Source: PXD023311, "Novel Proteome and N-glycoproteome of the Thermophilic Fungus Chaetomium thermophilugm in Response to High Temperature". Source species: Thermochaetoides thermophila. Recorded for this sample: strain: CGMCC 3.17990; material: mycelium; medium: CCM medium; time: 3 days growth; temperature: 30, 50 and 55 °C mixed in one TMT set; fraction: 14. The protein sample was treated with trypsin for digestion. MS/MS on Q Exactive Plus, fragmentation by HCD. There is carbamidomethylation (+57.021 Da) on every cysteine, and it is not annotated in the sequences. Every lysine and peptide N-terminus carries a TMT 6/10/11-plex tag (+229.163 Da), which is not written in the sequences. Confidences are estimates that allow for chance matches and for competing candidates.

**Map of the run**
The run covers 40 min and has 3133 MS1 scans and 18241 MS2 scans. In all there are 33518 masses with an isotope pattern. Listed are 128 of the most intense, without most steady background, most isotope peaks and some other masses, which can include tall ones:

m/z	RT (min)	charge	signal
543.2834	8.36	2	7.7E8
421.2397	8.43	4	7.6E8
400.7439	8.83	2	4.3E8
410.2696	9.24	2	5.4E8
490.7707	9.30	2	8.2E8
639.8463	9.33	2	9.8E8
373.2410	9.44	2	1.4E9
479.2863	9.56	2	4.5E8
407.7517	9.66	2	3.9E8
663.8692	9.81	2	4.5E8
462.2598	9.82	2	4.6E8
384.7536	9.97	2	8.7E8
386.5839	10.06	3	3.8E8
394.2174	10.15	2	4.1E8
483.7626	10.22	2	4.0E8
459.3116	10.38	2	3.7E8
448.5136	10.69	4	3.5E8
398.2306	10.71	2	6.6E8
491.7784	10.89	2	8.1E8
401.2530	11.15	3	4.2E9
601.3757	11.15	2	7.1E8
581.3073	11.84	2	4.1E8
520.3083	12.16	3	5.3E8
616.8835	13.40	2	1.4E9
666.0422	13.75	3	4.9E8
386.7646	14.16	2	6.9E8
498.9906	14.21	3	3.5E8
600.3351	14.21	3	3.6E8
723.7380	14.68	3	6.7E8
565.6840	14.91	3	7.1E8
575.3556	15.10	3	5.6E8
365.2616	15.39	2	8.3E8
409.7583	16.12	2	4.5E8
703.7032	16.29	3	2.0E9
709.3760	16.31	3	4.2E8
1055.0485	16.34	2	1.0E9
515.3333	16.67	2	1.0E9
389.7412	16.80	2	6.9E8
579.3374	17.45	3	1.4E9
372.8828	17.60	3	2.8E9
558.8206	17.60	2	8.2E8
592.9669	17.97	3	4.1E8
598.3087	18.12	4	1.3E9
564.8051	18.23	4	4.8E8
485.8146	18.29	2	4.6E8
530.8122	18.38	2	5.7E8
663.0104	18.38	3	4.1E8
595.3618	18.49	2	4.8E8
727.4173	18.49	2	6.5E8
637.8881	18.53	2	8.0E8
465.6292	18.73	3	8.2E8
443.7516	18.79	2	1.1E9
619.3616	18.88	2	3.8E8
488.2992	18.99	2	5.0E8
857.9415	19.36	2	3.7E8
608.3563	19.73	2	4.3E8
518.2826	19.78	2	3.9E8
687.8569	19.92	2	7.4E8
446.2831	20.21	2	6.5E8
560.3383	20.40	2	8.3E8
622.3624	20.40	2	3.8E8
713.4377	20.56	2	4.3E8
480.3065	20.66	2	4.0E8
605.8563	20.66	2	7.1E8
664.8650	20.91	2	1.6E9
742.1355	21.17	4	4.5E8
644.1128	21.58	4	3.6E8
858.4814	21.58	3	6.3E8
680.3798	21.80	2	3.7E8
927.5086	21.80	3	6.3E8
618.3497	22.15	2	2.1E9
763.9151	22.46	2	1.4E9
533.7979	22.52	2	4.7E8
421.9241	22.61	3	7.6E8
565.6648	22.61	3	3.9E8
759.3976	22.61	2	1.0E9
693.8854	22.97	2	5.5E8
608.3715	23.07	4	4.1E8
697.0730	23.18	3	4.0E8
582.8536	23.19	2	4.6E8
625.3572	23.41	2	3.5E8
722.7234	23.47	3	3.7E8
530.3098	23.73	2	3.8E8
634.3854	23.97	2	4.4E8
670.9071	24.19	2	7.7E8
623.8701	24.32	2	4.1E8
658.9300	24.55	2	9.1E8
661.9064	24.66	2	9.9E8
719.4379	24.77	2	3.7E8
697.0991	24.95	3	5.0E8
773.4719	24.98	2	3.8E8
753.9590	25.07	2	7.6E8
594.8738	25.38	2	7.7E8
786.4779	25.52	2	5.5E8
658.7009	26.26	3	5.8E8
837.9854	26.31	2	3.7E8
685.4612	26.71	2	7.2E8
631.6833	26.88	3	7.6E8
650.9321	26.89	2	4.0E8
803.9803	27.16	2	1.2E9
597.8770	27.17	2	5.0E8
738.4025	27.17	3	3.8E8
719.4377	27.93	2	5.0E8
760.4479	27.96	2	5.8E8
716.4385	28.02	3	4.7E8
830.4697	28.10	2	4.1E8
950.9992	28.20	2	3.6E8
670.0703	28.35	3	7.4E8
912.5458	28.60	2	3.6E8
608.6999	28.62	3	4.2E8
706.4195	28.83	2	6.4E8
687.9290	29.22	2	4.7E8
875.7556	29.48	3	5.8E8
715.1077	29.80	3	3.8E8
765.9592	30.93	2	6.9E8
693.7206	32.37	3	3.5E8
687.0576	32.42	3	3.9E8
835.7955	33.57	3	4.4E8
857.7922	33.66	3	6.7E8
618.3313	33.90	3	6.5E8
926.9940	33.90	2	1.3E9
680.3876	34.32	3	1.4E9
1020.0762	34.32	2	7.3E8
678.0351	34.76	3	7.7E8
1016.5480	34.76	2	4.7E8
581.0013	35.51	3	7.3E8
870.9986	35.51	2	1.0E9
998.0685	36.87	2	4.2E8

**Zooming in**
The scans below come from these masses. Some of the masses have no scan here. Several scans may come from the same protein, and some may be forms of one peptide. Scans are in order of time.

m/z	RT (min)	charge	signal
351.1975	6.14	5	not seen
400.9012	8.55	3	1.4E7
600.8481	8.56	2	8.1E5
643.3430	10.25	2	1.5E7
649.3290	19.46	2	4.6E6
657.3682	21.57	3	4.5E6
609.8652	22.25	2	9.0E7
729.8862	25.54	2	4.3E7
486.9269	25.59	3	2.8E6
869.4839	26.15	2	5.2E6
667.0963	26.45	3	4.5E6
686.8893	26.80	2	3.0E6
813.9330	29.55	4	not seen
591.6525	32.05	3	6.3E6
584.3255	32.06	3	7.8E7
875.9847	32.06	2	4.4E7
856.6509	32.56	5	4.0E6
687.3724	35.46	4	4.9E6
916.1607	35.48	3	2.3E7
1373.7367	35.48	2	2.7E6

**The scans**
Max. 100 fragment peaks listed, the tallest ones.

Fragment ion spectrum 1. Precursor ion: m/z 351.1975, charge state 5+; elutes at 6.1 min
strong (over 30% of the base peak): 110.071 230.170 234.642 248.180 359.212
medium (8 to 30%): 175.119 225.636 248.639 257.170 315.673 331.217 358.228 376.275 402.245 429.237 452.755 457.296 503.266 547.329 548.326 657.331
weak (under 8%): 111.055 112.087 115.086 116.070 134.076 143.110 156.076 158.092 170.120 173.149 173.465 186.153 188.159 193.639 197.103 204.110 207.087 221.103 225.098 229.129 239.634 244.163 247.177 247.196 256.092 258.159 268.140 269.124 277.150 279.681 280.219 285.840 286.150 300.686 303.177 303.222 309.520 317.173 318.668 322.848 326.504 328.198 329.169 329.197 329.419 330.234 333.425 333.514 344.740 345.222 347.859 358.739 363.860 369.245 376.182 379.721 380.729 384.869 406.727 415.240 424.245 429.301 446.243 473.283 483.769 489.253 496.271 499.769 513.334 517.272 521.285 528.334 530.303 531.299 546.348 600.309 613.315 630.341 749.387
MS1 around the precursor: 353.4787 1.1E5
Annotated peaks: 376.275: y1 +K; 513.334: y2 +H; 257.170: y2++; 300.686: y3++ +S; 329.197: y4++ +G; 379.721: y5++ +T; 193.639: b1++ +R; 258.159: b2++ +E; 630.341: b3 +D; 315.673: b3++; 429.237: b5++ +LN; 384.869: b8+++ +HTG; 496.271: y7-H2O++; 613.315: b3-NH3; 489.253: b6-NH3++; 110.071: immonium H; 112.087: immonium R-NH3; 230.170: whole tag
Peptide matches:
- REDLNHTGSHK | 99%
From: Tryptophan synthase (CTHT_0000630, G0RYU7, Chaetomium thermophilum)

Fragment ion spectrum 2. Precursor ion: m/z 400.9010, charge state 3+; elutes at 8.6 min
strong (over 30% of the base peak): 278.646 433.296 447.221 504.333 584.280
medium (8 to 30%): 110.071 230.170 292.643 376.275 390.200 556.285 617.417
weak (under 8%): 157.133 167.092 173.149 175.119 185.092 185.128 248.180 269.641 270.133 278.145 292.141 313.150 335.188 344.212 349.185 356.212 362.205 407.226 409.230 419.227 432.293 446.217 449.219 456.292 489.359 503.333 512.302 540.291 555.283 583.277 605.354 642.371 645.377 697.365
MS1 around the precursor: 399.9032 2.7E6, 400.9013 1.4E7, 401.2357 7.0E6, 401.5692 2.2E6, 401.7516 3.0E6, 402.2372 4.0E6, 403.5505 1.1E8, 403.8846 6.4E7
Annotated peaks: 376.275: y1 +K; 433.296: y2 +G; 504.333: y3 +A; 617.417: y4 +L; 390.200: b1 +C; 447.221: b2 +G; 584.280: b3 +H; 292.643: b3++; 697.365: b4 +L; 349.185: b4++; 362.205: a1; 419.227: a2; 556.285: a3; 157.133: internal LA-CO; 185.128: internal LA; 110.071: immonium H; 230.170: whole tag
Peptide matches:
- CGHLAGK | 99%
From: Isocitrate lyase (CTHT_0010800, G0S0P9, Chaetomium thermophilum)

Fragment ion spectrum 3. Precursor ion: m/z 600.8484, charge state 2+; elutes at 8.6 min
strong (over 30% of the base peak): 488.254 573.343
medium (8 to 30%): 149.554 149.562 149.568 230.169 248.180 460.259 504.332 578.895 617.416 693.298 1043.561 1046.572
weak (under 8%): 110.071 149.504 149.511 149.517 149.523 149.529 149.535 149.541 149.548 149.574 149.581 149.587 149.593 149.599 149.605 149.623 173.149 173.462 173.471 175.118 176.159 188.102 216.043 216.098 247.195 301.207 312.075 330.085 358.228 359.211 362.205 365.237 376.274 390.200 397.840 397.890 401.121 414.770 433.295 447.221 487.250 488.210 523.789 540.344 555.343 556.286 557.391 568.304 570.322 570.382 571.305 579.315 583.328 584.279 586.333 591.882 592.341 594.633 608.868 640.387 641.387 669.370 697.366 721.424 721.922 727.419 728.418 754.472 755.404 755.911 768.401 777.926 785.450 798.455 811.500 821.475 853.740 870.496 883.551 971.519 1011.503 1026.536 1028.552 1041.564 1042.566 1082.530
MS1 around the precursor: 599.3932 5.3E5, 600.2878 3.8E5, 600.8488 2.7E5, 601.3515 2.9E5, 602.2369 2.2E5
The same neutral mass as scan 2, at another charge and at about the same time. Shared peaks include that scan's b1, b2, b3, b4, y1, y2, y3 and y4.
Annotated peaks: 376.274: y1 +K; 433.295: y2 +G; 504.332: y3 +A; 617.416: y4 +L; 754.472: y5 +H; 811.500: y6 +G; 390.200: b1 +C; 447.221: b2 +G; 584.279: b3 +H; 697.366: b4 +L; 768.401: b5 +A; 362.205: a1; 556.286: a3; 669.370: a4; 110.071: immonium H; 230.169: whole tag
Peptide matches:
- CGHLAGK | 90%
From: Isocitrate lyase (CTHT_0010800, G0S0P9, Chaetomium thermophilum)

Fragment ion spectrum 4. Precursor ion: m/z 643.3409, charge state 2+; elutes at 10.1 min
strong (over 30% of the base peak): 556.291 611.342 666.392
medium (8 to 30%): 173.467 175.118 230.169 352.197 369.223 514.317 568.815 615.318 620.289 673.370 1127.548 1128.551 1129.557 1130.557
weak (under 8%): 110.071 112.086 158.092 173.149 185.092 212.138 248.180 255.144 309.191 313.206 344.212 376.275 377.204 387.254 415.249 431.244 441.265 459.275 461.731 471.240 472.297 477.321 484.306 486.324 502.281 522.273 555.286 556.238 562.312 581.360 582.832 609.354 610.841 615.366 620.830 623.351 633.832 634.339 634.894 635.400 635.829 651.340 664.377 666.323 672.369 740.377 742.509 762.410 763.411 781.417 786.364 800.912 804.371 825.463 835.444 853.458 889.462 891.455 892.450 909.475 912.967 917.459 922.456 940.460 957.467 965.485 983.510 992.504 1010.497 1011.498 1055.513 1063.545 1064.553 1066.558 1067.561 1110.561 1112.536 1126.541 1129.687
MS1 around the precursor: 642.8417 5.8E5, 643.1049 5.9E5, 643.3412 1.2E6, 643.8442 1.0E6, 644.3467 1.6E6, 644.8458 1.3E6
Annotated peaks: 175.118: y1 +R; 369.223: y3 +PP; 666.392: y6 +PSI; 781.417: y7 +D; 909.475: y8 +Q; 377.204: b1 +M[+15.9949]; 620.289: b3 +QD; 804.371: b5 +PS; 917.459: b6 +I; 158.092: y1-NH3; 255.144: y2-NH3; 352.197: y3-NH3; 763.411: y7-H2O; 892.450: y8-NH3; 441.265: b2-CH4SO; 556.291: b3-CH4SO; 740.377: b5-CH4SO; 786.364: b5-H2O; 853.458: b6-CH4SO; 889.462: a6; 611.342: precursor-CH4SO++; 634.339: precursor-H2O++; 112.086: immonium R-NH3; 230.169: whole tag
Peptide matches:
- M[+15.9949]QDPSIPPR | 99%
From: 2-oxoisovalerate dehydrogenase subunit alpha (CTHT_0043530, G0S8V2, Chaetomium thermophilum)

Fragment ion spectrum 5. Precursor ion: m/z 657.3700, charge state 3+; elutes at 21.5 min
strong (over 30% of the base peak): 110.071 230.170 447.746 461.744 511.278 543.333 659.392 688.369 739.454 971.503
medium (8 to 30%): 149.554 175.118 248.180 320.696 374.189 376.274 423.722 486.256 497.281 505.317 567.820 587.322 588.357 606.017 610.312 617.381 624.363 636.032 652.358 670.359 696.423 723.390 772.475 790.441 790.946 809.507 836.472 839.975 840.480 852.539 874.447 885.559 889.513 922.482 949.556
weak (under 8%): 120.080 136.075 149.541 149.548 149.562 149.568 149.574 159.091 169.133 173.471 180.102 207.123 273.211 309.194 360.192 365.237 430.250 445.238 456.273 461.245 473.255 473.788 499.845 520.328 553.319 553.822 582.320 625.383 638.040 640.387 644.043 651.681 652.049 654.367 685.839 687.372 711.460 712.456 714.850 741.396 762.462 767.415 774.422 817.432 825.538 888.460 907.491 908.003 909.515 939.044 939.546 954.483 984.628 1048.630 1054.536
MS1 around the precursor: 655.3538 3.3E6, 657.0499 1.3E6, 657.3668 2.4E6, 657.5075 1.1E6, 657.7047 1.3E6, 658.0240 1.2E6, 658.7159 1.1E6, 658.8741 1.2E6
Annotated peaks: 376.274: y1 +K; 505.317: y2 +E; 652.358: y3 +M[+15.9949]; 723.390: y4 +A; 836.472: y5 +L; 949.556: y6 +L; 1048.630: y7 +V; 587.322: b3 +IED; 688.369: b4 +T; 922.482: b6 +PH; 461.744: b6++; 511.278: b7++ +V; 567.820: b8++ +L; 624.363: b9++ +L; 588.357: y3-CH4SO; 659.392: y4-CH4SO; 772.475: y5-CH4SO; 885.559: y6-CH4SO; 984.628: y7-CH4SO; 741.396: y11-NH3++; 670.359: b4-H2O; 767.415: b5-H2O; 110.071: immonium H; 230.170: whole tag
Peptide matches:
- IEDTPHVLLAM[+15.9949]EK | 99%
From: Tryptophan synthase (CTHT_0000630, G0RYU7, Chaetomium thermophilum)

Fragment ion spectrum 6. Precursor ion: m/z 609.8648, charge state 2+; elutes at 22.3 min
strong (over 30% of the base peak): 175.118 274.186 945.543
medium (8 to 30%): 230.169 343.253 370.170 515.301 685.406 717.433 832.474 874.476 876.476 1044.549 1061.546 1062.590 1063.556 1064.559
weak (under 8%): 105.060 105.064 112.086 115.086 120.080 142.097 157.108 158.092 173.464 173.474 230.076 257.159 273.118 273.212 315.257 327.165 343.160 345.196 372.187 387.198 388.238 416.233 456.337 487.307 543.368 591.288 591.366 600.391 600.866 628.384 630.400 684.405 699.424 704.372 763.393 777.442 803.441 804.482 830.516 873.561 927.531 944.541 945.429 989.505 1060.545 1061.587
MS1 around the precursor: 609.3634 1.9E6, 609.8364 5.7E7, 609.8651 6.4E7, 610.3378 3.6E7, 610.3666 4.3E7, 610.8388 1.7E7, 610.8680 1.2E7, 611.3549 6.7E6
Annotated peaks: 175.118: y1 +R; 274.186: y2 +V; 763.393: y7; 876.476: y8 +L; 343.253: b1 +L; 456.337: b2 +L; 543.368: b3 +S; 630.400: b4 +S; 717.433: b5 +S; 830.516: b6 +I; 945.543: b7 +D; 157.108: y1-H2O; 158.092: y1-NH3; 257.159: y2-NH3; 372.187: y3-NH3; 699.424: b5-H2O; 927.531: b7-H2O; 315.257: a1; 112.086: immonium R-NH3; 230.169: whole tag
Peptide matches:
- LLSSSIDVR | 99%
From: Isocitrate lyase (CTHT_0010800, G0S0P9, Chaetomium thermophilum)
Likely co-fragmented peptide: DAVLGFPDR (2+), giving 387.198: y3; 416.233: b2; 515.301: b3; 591.288: y5; 628.384: b4; 685.406: b5; 704.372: y6; 803.441: y7; 832.474: b6; 874.476: y8; 1044.549: b8

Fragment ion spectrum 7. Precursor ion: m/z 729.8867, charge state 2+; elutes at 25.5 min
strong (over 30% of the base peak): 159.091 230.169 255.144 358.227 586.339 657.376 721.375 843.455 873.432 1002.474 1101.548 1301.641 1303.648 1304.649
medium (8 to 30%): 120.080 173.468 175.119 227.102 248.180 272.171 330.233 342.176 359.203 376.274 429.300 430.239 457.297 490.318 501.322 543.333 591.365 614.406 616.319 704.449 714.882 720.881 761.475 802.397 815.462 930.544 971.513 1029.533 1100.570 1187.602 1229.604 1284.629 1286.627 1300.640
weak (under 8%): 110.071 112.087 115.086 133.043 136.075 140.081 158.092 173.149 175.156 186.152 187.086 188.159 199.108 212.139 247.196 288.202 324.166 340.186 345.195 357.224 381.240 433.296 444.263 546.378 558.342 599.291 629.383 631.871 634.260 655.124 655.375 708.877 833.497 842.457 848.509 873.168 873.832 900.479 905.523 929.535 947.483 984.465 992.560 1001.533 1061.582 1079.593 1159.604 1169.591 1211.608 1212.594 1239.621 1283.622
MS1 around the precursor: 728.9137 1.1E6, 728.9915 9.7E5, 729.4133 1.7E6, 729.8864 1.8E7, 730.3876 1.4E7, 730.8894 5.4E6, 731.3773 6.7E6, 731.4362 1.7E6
Annotated peaks: 175.119: y1 +R; 272.171: y2 +P; 359.203: y3 +S; 430.239: y4 +A; 616.319: y5 +W; 802.397: y6 +W; 873.432: y7 +A; 1002.474: y8 +E; 1101.548: y9 +V; 358.227: b1 +Q; 457.297: b2 +V; 586.339: b3 +E; 657.376: b4 +A; 843.455: b5 +W; 1029.533: b6 +W; 1100.570: b7 +A; 1187.602: b8 +S; 158.092: y1-NH3; 255.144: y2-NH3; 342.176: y3-NH3; 599.291: y5-NH3; 984.465: y8-H2O; 1169.591: b8-H2O; 330.233: a1; 429.300: a2; 558.342: a3; 629.383: a4; 815.462: a5; 1001.533: a6; 1159.604: a8; 720.881: precursor-H2O++; 721.375: precursor-NH3++; 112.087: immonium R-NH3; 159.091: immonium W; 230.169: whole tag
Peptide matches:
- QVEAWWASPR | 99%
From: Isocitrate lyase (CTHT_0010800, G0S0P9, Chaetomium thermophilum)

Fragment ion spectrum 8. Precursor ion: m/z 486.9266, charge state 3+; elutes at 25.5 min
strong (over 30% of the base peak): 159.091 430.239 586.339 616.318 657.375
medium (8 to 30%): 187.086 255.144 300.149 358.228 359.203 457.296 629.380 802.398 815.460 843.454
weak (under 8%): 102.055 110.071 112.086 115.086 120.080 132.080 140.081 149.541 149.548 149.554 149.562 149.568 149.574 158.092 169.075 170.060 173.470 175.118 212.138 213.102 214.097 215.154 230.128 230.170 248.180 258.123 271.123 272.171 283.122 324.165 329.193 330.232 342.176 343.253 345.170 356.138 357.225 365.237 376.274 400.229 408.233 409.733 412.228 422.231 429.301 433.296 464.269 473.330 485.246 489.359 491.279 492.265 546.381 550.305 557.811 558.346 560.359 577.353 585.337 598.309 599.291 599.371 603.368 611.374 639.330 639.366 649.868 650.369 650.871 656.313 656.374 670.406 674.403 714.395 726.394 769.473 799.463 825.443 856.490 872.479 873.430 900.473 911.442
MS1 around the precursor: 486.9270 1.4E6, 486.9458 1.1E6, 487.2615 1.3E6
The same neutral mass as scan 7, in a different charge state and at about the same time. The peaks in common include scan 7's b5, y1, y2, y3, y4, y5, y6 and y7.
Annotated peaks: 175.118: y1 +R; 272.171: y2 +P; 359.203: y3 +S; 430.239: y4 +A; 616.318: y5 +W; 802.398: y6 +W; 873.430: y7 +A; 358.228: b1 +Q; 457.296: b2 +V; 586.339: b3 +E; 657.375: b4 +A; 843.454: b5 +W; 158.092: y1-NH3; 255.144: y2-NH3; 342.176: y3-NH3; 412.228: y4-H2O; 598.309: y5-H2O; 599.291: y5-NH3; 300.149: y5-NH3++; 639.366: b4-H2O; 825.443: b5-H2O; 330.232: a1; 429.301: a2; 558.346: a3; 629.380: a4; 815.460: a5; 230.128: internal AW-CO; 258.123: internal AW; 102.055: immonium E; 112.086: immonium R-NH3; 159.091: immonium W; 230.170: whole tag
Peptide matches:
- QVEAWWASPR | 99%
From: Isocitrate lyase (CTHT_0010800, G0S0P9, Chaetomium thermophilum)

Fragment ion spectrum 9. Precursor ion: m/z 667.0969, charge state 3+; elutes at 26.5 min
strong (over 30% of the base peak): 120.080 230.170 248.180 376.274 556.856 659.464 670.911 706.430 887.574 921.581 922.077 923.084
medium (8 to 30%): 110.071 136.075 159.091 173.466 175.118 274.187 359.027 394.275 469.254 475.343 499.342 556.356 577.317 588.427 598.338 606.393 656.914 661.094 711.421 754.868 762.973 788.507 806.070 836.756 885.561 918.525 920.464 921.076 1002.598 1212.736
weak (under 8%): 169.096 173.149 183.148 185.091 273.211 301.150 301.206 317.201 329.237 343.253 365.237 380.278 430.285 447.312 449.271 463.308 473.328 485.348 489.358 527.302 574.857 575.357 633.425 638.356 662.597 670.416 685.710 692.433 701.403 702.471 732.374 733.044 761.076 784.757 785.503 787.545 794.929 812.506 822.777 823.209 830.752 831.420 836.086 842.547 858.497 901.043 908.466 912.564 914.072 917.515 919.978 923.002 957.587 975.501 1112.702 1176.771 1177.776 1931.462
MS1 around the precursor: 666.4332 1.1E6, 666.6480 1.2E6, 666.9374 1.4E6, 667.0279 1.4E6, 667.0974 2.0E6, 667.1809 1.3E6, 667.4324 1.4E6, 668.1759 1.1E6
Annotated peaks: 376.274: y1 +K; 475.343: y2 +V; 588.427: y3 +I; 659.464: y4 +A; 788.507: y5 +E; 887.574: y6 +V; 1002.598: y7 +D; 1212.736: y9 +PL; 785.503: y10++ +K; 317.201: b1 +S; 430.285: b2 +I; 787.545: b3 +K; 394.275: b3++; 499.342: b5++ +PL; 1112.702: b6 +D; 556.856: b6++; 606.393: b7++ +V; 670.911: b8++ +E; 706.430: b9++ +A; 762.973: b10++ +I; 812.506: b11++ +V; 661.094: precursor-H2O+++; 230.170: whole tag
Peptide matches:
- SIKPLDVEAIVK | 99%
From: Pyruvate dehydrogenase E1 component subunit beta, mitochondrial (CTHT_0006350, G0RYE0, Chaetomium thermophilum)

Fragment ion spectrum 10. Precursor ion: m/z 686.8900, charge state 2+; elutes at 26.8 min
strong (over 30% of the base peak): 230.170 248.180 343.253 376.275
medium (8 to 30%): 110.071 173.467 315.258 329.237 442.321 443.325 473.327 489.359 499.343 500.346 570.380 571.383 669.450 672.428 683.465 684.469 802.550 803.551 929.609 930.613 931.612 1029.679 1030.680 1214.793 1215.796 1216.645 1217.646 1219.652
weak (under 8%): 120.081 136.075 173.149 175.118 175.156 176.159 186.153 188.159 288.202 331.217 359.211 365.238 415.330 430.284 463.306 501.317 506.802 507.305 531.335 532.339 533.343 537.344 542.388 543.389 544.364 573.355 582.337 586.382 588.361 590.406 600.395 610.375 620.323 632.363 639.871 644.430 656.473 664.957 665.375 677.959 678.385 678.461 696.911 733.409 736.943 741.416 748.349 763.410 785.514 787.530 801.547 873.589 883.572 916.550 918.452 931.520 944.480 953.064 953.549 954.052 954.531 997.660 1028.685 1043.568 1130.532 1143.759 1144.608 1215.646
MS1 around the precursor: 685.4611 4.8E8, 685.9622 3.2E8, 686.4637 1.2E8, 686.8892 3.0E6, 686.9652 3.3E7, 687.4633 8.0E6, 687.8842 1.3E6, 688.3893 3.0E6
Annotated peaks: 376.275: y1 +K; 463.306: y2 +S; 610.375: y3 +F; 741.416: y4 +M; 331.217: b1 +T; 430.284: b2 +V; 501.317: b3 +A; 632.363: b4 +M; 763.410: b5 +M; 473.327: a3; 120.081: immonium F; 230.170: whole tag
Peptide matches:
- TVAMMFSK | 90%
From: Ornithine carbamoyltransferase, mitochondrial (CTHT_0008700, G0S045, Chaetomium thermophilum)
Likely co-fragmented peptide: IVGALPTIK (2+), giving 442.321: b2; 489.359: y2; 499.343: b3; 570.380: b4; 590.406: y3; 683.465: b5

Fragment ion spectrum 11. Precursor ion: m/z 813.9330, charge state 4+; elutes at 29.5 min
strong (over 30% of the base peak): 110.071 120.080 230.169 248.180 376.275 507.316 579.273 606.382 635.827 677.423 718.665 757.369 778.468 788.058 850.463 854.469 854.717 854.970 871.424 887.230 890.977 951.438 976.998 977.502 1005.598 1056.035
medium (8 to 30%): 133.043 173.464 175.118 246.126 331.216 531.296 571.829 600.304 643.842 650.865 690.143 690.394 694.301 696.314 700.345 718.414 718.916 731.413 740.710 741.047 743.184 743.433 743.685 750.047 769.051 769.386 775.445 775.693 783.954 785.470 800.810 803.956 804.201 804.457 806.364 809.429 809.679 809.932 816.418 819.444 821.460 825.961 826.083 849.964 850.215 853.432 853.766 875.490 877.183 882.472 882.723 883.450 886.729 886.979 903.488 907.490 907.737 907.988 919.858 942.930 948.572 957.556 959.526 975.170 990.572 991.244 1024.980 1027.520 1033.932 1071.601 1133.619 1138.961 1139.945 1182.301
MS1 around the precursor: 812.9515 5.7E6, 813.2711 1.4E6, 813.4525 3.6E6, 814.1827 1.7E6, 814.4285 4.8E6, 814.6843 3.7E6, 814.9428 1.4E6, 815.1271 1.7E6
Annotated peaks: 376.275: y1 +K; 507.316: y2 +M; 606.382: y3 +V; 677.423: y4 +A; 778.468: y5 +T; 948.572: y7 +GL; 1005.598: y8 +G; 571.829: y9++ +H; 650.865: y11++ +TG; 331.216: b1 +T; 819.444: b5; 890.977: b13++; 976.998: b15++ +GD; 1027.520: b16++ +T; 1056.035: b17++ +G; 750.047: b18+++ +H; 769.051: b19+++ +G; 788.058: b20+++ +G; 809.429: precursor-H2O++++; 809.679: precursor-NH3++++; 110.071: immonium H; 120.080: immonium F; 230.169: whole tag; 769.386: b19+++ 13C; 809.932: precursor-NH3++++ 13C; 977.502: b15++ 13C
Peptide matches:
- TPYIDYFRPIVADGDTGHGGLTAVMK | 99%
From: Isocitrate lyase (CTHT_0010800, G0S0P9, Chaetomium thermophilum)

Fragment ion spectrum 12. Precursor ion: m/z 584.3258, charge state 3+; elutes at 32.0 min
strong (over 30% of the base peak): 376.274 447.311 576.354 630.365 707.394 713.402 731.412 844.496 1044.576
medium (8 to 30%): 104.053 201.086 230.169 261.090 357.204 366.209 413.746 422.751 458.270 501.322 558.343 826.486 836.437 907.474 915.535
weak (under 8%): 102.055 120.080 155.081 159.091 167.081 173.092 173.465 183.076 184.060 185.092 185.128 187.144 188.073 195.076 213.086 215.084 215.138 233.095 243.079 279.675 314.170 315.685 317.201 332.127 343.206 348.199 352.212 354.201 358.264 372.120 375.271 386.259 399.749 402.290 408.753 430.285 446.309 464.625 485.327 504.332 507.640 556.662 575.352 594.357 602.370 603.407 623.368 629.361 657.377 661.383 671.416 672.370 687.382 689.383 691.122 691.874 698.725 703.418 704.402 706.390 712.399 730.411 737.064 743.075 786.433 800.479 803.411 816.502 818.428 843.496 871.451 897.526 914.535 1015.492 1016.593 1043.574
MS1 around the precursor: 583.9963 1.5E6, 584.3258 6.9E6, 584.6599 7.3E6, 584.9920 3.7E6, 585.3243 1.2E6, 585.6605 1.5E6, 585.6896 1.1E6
Annotated peaks: 376.274: y1 +K; 447.311: y2 +A; 576.354: y3 +E; 707.394: y4 +M; 354.201: y4++; 836.437: y5 +E; 907.474: y6 +A; 317.201: b1 +S; 430.285: b2 +I; 501.322: b3 +A; 630.365: b4 +E; 731.412: b5 +T; 844.496: b6 +L; 915.535: b7 +A; 1044.576: b8 +E; 358.264: y1-H2O; 558.343: y3-H2O; 279.675: y3-H2O++; 689.383: y4-H2O; 818.428: y5-H2O; 713.402: b5-H2O; 826.486: b6-H2O; 897.526: b7-H2O; 402.290: a2; 602.370: a4; 703.418: a5; 816.502: a6; 173.092: internal AE-CO; 183.076: internal AE-H2O; 185.128: internal IA; 187.144: internal TL-CO; 201.086: internal AE; 215.138: internal TL; 233.095: internal EM-CO; 243.079: internal EM-H2O; 261.090: internal EM; 314.170: internal IAE; 332.127: internal AEM; 102.055: immonium E; 104.053: immonium M; 230.169: whole tag
Peptide matches:
- SIAETLAEMEAK | 99%
From: Isocitrate lyase (CTHT_0010800, G0S0P9, Chaetomium thermophilum)

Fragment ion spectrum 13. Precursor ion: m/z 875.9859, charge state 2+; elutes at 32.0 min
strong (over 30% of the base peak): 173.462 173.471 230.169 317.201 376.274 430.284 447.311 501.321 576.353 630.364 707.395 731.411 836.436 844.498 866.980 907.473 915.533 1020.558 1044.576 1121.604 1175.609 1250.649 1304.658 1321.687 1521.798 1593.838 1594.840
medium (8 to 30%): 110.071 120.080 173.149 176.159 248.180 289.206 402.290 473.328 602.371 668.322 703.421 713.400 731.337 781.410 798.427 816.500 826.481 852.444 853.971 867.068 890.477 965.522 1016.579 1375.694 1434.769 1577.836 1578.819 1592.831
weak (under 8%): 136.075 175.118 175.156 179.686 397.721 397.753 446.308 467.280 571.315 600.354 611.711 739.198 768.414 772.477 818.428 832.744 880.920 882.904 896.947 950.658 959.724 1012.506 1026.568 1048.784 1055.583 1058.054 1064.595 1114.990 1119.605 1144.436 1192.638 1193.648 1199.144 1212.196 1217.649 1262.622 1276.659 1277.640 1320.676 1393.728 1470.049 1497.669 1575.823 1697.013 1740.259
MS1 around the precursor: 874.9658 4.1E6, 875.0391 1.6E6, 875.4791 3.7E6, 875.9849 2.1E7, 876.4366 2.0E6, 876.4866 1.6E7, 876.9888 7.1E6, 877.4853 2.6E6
The same neutral mass as scan 12, in a different charge state and at about the same time. The peaks in common include that scan's b7, b8, y1, y2, y3, y4, y5 and y6.
Annotated peaks: 376.274: y1 +K; 447.311: y2 +A; 576.353: y3 +E; 707.395: y4 +M; 836.436: y5 +E; 907.473: y6 +A; 1020.558: y7 +L; 1121.604: y8 +T; 1250.649: y9 +E; 1321.687: y10 +A; 1434.769: y11 +I; 317.201: b1 +S; 430.284: b2 +I; 501.321: b3 +A; 630.364: b4 +E; 731.411: b5 +T; 844.498: b6 +L; 915.533: b7 +A; 1044.576: b8 +E; 1175.609: b9 +M; 1304.658: b10 +E; 1375.694: b11 +A; 818.428: y5-H2O; 713.400: b5-H2O; 826.481: b6-H2O; 1026.568: b8-H2O; 289.206: a1; 402.290: a2; 473.328: a3; 602.371: a4; 703.421: a5; 816.500: a6; 1016.579: a8; 1276.659: a10; 866.980: precursor-H2O++; 230.169: whole tag
Peptide matches:
- SIAETLAEMEAK | 99%
From: Isocitrate lyase (CTHT_0010800, G0S0P9, Chaetomium thermophilum)

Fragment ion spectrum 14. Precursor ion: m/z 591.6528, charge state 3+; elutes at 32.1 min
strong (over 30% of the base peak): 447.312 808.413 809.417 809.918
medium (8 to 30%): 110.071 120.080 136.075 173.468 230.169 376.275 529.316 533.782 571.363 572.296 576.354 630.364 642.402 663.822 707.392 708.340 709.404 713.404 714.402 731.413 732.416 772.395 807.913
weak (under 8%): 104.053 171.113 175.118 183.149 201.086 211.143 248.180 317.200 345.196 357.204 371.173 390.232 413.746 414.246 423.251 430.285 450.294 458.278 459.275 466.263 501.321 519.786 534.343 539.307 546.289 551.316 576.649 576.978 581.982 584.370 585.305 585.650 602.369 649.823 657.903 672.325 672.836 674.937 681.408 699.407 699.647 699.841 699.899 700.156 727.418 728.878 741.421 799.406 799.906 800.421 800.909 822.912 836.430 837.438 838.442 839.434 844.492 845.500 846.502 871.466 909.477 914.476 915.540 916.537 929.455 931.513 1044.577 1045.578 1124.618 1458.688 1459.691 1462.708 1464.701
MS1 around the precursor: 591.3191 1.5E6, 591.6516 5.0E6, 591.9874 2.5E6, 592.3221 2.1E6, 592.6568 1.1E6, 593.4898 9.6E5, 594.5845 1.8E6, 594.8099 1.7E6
Relative to scan 13, this peptide measures about 21.98 Da heavier. The peaks in common include scan 13's b4, b5, b6, b7, y1, y2, y3 and y4. Shifted by that mass: scan 13's y6 to 929.455.
Annotated peaks: 376.275: y1 +K; 447.312: y2 +A; 576.354: y3 +E; 707.392: y4 +M; 929.455: y6 +AE[+21.9819]; 572.296: y8++ +TL; 728.878: y11++ +IAE; 317.200: b1 +S; 430.285: b2 +I; 501.321: b3 +A; 630.364: b4 +E; 731.413: b5 +T; 844.492: b6 +L; 915.540: b7 +A; 345.196: y4-H2O++; 663.822: y10-NH3++; 713.404: b5-H2O; 602.369: a4; 585.650: precursor-H2O+++; 104.053: immonium M; 230.169: whole tag
Peptide matches:
- SIAETLAEMEAK plus a sodium ion in place of a proton (+21.982 Da), site not determined | 90%
From: Isocitrate lyase (CTHT_0010800, G0S0P9, Chaetomium thermophilum)

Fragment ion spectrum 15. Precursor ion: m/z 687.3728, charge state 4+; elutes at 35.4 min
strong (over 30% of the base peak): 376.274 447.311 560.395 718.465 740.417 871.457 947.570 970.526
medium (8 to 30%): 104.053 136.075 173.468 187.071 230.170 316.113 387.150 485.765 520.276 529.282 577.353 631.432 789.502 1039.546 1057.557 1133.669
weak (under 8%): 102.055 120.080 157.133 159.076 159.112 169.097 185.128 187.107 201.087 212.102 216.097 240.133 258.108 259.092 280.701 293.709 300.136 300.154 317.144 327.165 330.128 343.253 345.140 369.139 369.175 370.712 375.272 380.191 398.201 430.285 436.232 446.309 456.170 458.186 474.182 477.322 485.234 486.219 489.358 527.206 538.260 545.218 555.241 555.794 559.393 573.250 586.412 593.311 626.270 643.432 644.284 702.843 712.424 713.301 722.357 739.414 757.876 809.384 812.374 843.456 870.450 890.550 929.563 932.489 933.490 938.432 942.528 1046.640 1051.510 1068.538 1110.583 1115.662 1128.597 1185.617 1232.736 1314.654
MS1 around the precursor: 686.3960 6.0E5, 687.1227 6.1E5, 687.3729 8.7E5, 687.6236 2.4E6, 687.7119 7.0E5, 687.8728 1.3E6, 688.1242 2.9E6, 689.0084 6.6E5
Annotated peaks: 376.274: y1 +K; 447.311: y2 +A; 560.395: y3 +L; 280.701: y3++; 631.432: y4 +A; 718.465: y5 +S; 789.502: y6 +A; 890.550: y7 +T; 947.570: y8 +G; 1046.640: y9 +V; 1133.669: y10 +S; 1232.736: y11 +V; 343.253: b1 +L; 430.285: b2 +S; 577.353: b3 +F; 740.417: b4 +Y; 871.457: b5 +M; 970.526: b6 +V; 1057.557: b7 +S; 1128.597: b8 +A; 1185.617: b9 +G; 1314.654: b10 +E; 929.563: y8-H2O; 1115.662: y10-H2O; 1039.546: b7-H2O; 1110.583: b8-H2O; 712.424: a4; 843.456: a5; 942.528: a6; 157.133: internal AL-CO; 159.076: internal SA; 159.112: internal VS-CO; 169.097: internal VS-H2O; 185.128: internal AL; 187.071: internal GE; 187.107: internal VS; 201.087: internal EA; 216.097: internal SAG; 258.108: internal AGE; 259.092: internal EE; 300.154: internal EAV; 316.113: internal GEE; 317.144: internal GTAS; 330.128: internal EEA; 345.140: internal SAGE; 387.150: internal AGEE; 102.055: immonium E; 104.053: immonium M; 120.080: immonium F; 136.075: immonium Y; 230.170: whole tag
Peptide matches:
- LSFYMVSAGEEAVSVGTASALAK | 99%
From: 2-oxoisovalerate dehydrogenase subunit alpha (CTHT_0043530, G0S8V2, Chaetomium thermophilum)

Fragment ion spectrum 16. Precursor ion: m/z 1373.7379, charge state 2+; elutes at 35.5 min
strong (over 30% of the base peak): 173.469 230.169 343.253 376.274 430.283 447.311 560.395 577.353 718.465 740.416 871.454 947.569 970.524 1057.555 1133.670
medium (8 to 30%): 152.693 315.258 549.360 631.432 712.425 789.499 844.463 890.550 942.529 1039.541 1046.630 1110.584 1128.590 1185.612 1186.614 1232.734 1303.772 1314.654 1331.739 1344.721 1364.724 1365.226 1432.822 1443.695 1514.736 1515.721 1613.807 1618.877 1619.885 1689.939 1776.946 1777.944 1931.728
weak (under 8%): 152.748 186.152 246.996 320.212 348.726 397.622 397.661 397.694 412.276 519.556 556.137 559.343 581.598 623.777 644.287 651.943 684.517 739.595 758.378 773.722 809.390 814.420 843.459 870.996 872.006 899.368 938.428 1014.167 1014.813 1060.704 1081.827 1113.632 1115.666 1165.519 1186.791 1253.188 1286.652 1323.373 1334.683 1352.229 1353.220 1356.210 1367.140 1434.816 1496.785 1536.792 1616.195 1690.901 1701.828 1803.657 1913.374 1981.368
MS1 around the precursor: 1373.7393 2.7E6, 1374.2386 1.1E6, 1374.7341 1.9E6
The same neutral mass as scan 15, in a different charge state and at about the same time. Recurring here: scan 15's y4, y5, y6, y7, y8, y9, y10 and y11.
Annotated peaks: 376.274: y1 +K; 447.311: y2 +A; 560.395: y3 +L; 631.432: y4 +A; 718.465: y5 +S; 789.499: y6 +A; 890.550: y7 +T; 947.569: y8 +G; 1046.630: y9 +V; 1133.670: y10 +S; 1232.734: y11 +V; 1303.772: y12 +A; 1432.822: y13 +E; 1618.877: y15 +GE; 1776.946: y17 +SA; 343.253: b1 +L; 430.283: b2 +S; 577.353: b3 +F; 740.416: b4 +Y; 871.454: b5 +M; 970.524: b6 +V; 1057.555: b7 +S; 1128.590: b8 +A; 1185.612: b9 +G; 1314.654: b10 +E; 1443.695: b11 +E; 1514.736: b12 +A; 1613.807: b13 +V; 1115.666: y10-H2O; 412.276: b2-H2O; 559.343: b3-H2O; 1039.541: b7-H2O; 1110.584: b8-H2O; 315.258: a1; 549.360: a3; 712.425: a4; 843.459: a5; 942.529: a6; 1286.652: a10; 1364.724: precursor-H2O++; 1365.226: precursor-NH3++; 230.169: whole tag; 1186.614: b9 13C; 1619.885: y15 13C; 1777.944: y17 13C
Peptide matches:
- LSFYMVSAGEEAVSVGTASALAK | 99%
From: 2-oxoisovalerate dehydrogenase subunit alpha (CTHT_0043530, G0S8V2, Chaetomium thermophilum)

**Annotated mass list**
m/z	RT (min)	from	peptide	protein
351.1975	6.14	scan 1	REDLNHTGSHK	Tryptophan synthase (G0RYU7)
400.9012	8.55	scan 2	CGHLAGK	Isocitrate lyase (G0S0P9)
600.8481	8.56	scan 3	CGHLAGK	Isocitrate lyase (G0S0P9)
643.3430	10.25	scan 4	M[+15.9949]QDPSIPPR	2-oxoisovalerate dehydrogenase subunit alpha (G0S8V2)
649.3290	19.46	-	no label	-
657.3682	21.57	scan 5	IEDTPHVLLAM[+15.9949]EK	Tryptophan synthase (G0RYU7)
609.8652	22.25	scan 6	LLSSSIDVR	Isocitrate lyase (G0S0P9)
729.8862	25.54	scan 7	QVEAWWASPR	Isocitrate lyase (G0S0P9)
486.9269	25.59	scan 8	QVEAWWASPR	Isocitrate lyase (G0S0P9)
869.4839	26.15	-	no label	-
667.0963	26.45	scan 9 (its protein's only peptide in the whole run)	SIKPLDVEAIVK	CTHT_0006350 (rests on one peptide)
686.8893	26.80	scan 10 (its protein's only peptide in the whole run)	TVAMMFSK	Ornithine carbamoyltransferase, mitochondrial (G0S045) (rests on one peptide)
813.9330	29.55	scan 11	TPYIDYFRPIVADGDTGHGGLTAVMK	Isocitrate lyase (G0S0P9)
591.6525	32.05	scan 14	SIAETLAEMEAK with a sodium ion in place of a proton (+21.982 Da) (unlocalised)	Isocitrate lyase (G0S0P9)
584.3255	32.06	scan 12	SIAETLAEMEAK	Isocitrate lyase (G0S0P9)
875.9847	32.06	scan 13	SIAETLAEMEAK	Isocitrate lyase (G0S0P9)
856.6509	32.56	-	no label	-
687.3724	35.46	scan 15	LSFYMVSAGEEAVSVGTASALAK	2-oxoisovalerate dehydrogenase subunit alpha (G0S8V2)
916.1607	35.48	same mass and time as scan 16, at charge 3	LSFYMVSAGEEAVSVGTASALAK	2-oxoisovalerate dehydrogenase subunit alpha (G0S8V2)
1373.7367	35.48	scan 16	LSFYMVSAGEEAVSVGTASALAK	2-oxoisovalerate dehydrogenase subunit alpha (G0S8V2)

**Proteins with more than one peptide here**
- Scans 1 and 5: 2 peptides of Tryptophan synthase (CTHT_0000630, G0RYU7, Chaetomium thermophilum). These scans cover residues 30-42 and 378-388 of its 704 residues.
- Scans 2, 3, 6, 7, 8, 11, 12, 13 and 14: 5 peptides of Isocitrate lyase (CTHT_0010800, G0S0P9, Chaetomium thermophilum). These scans cover residues 43-52, 182-207, 232-238, 277-285 and 300-311 of its 566 residues.
- Scans 4, 15 and 16: 2 peptides of 2-oxoisovalerate dehydrogenase subunit alpha (CTHT_0043530, G0S8V2, Chaetomium thermophilum). These scans cover residues 133-155 and 233-241 of its 508 residues.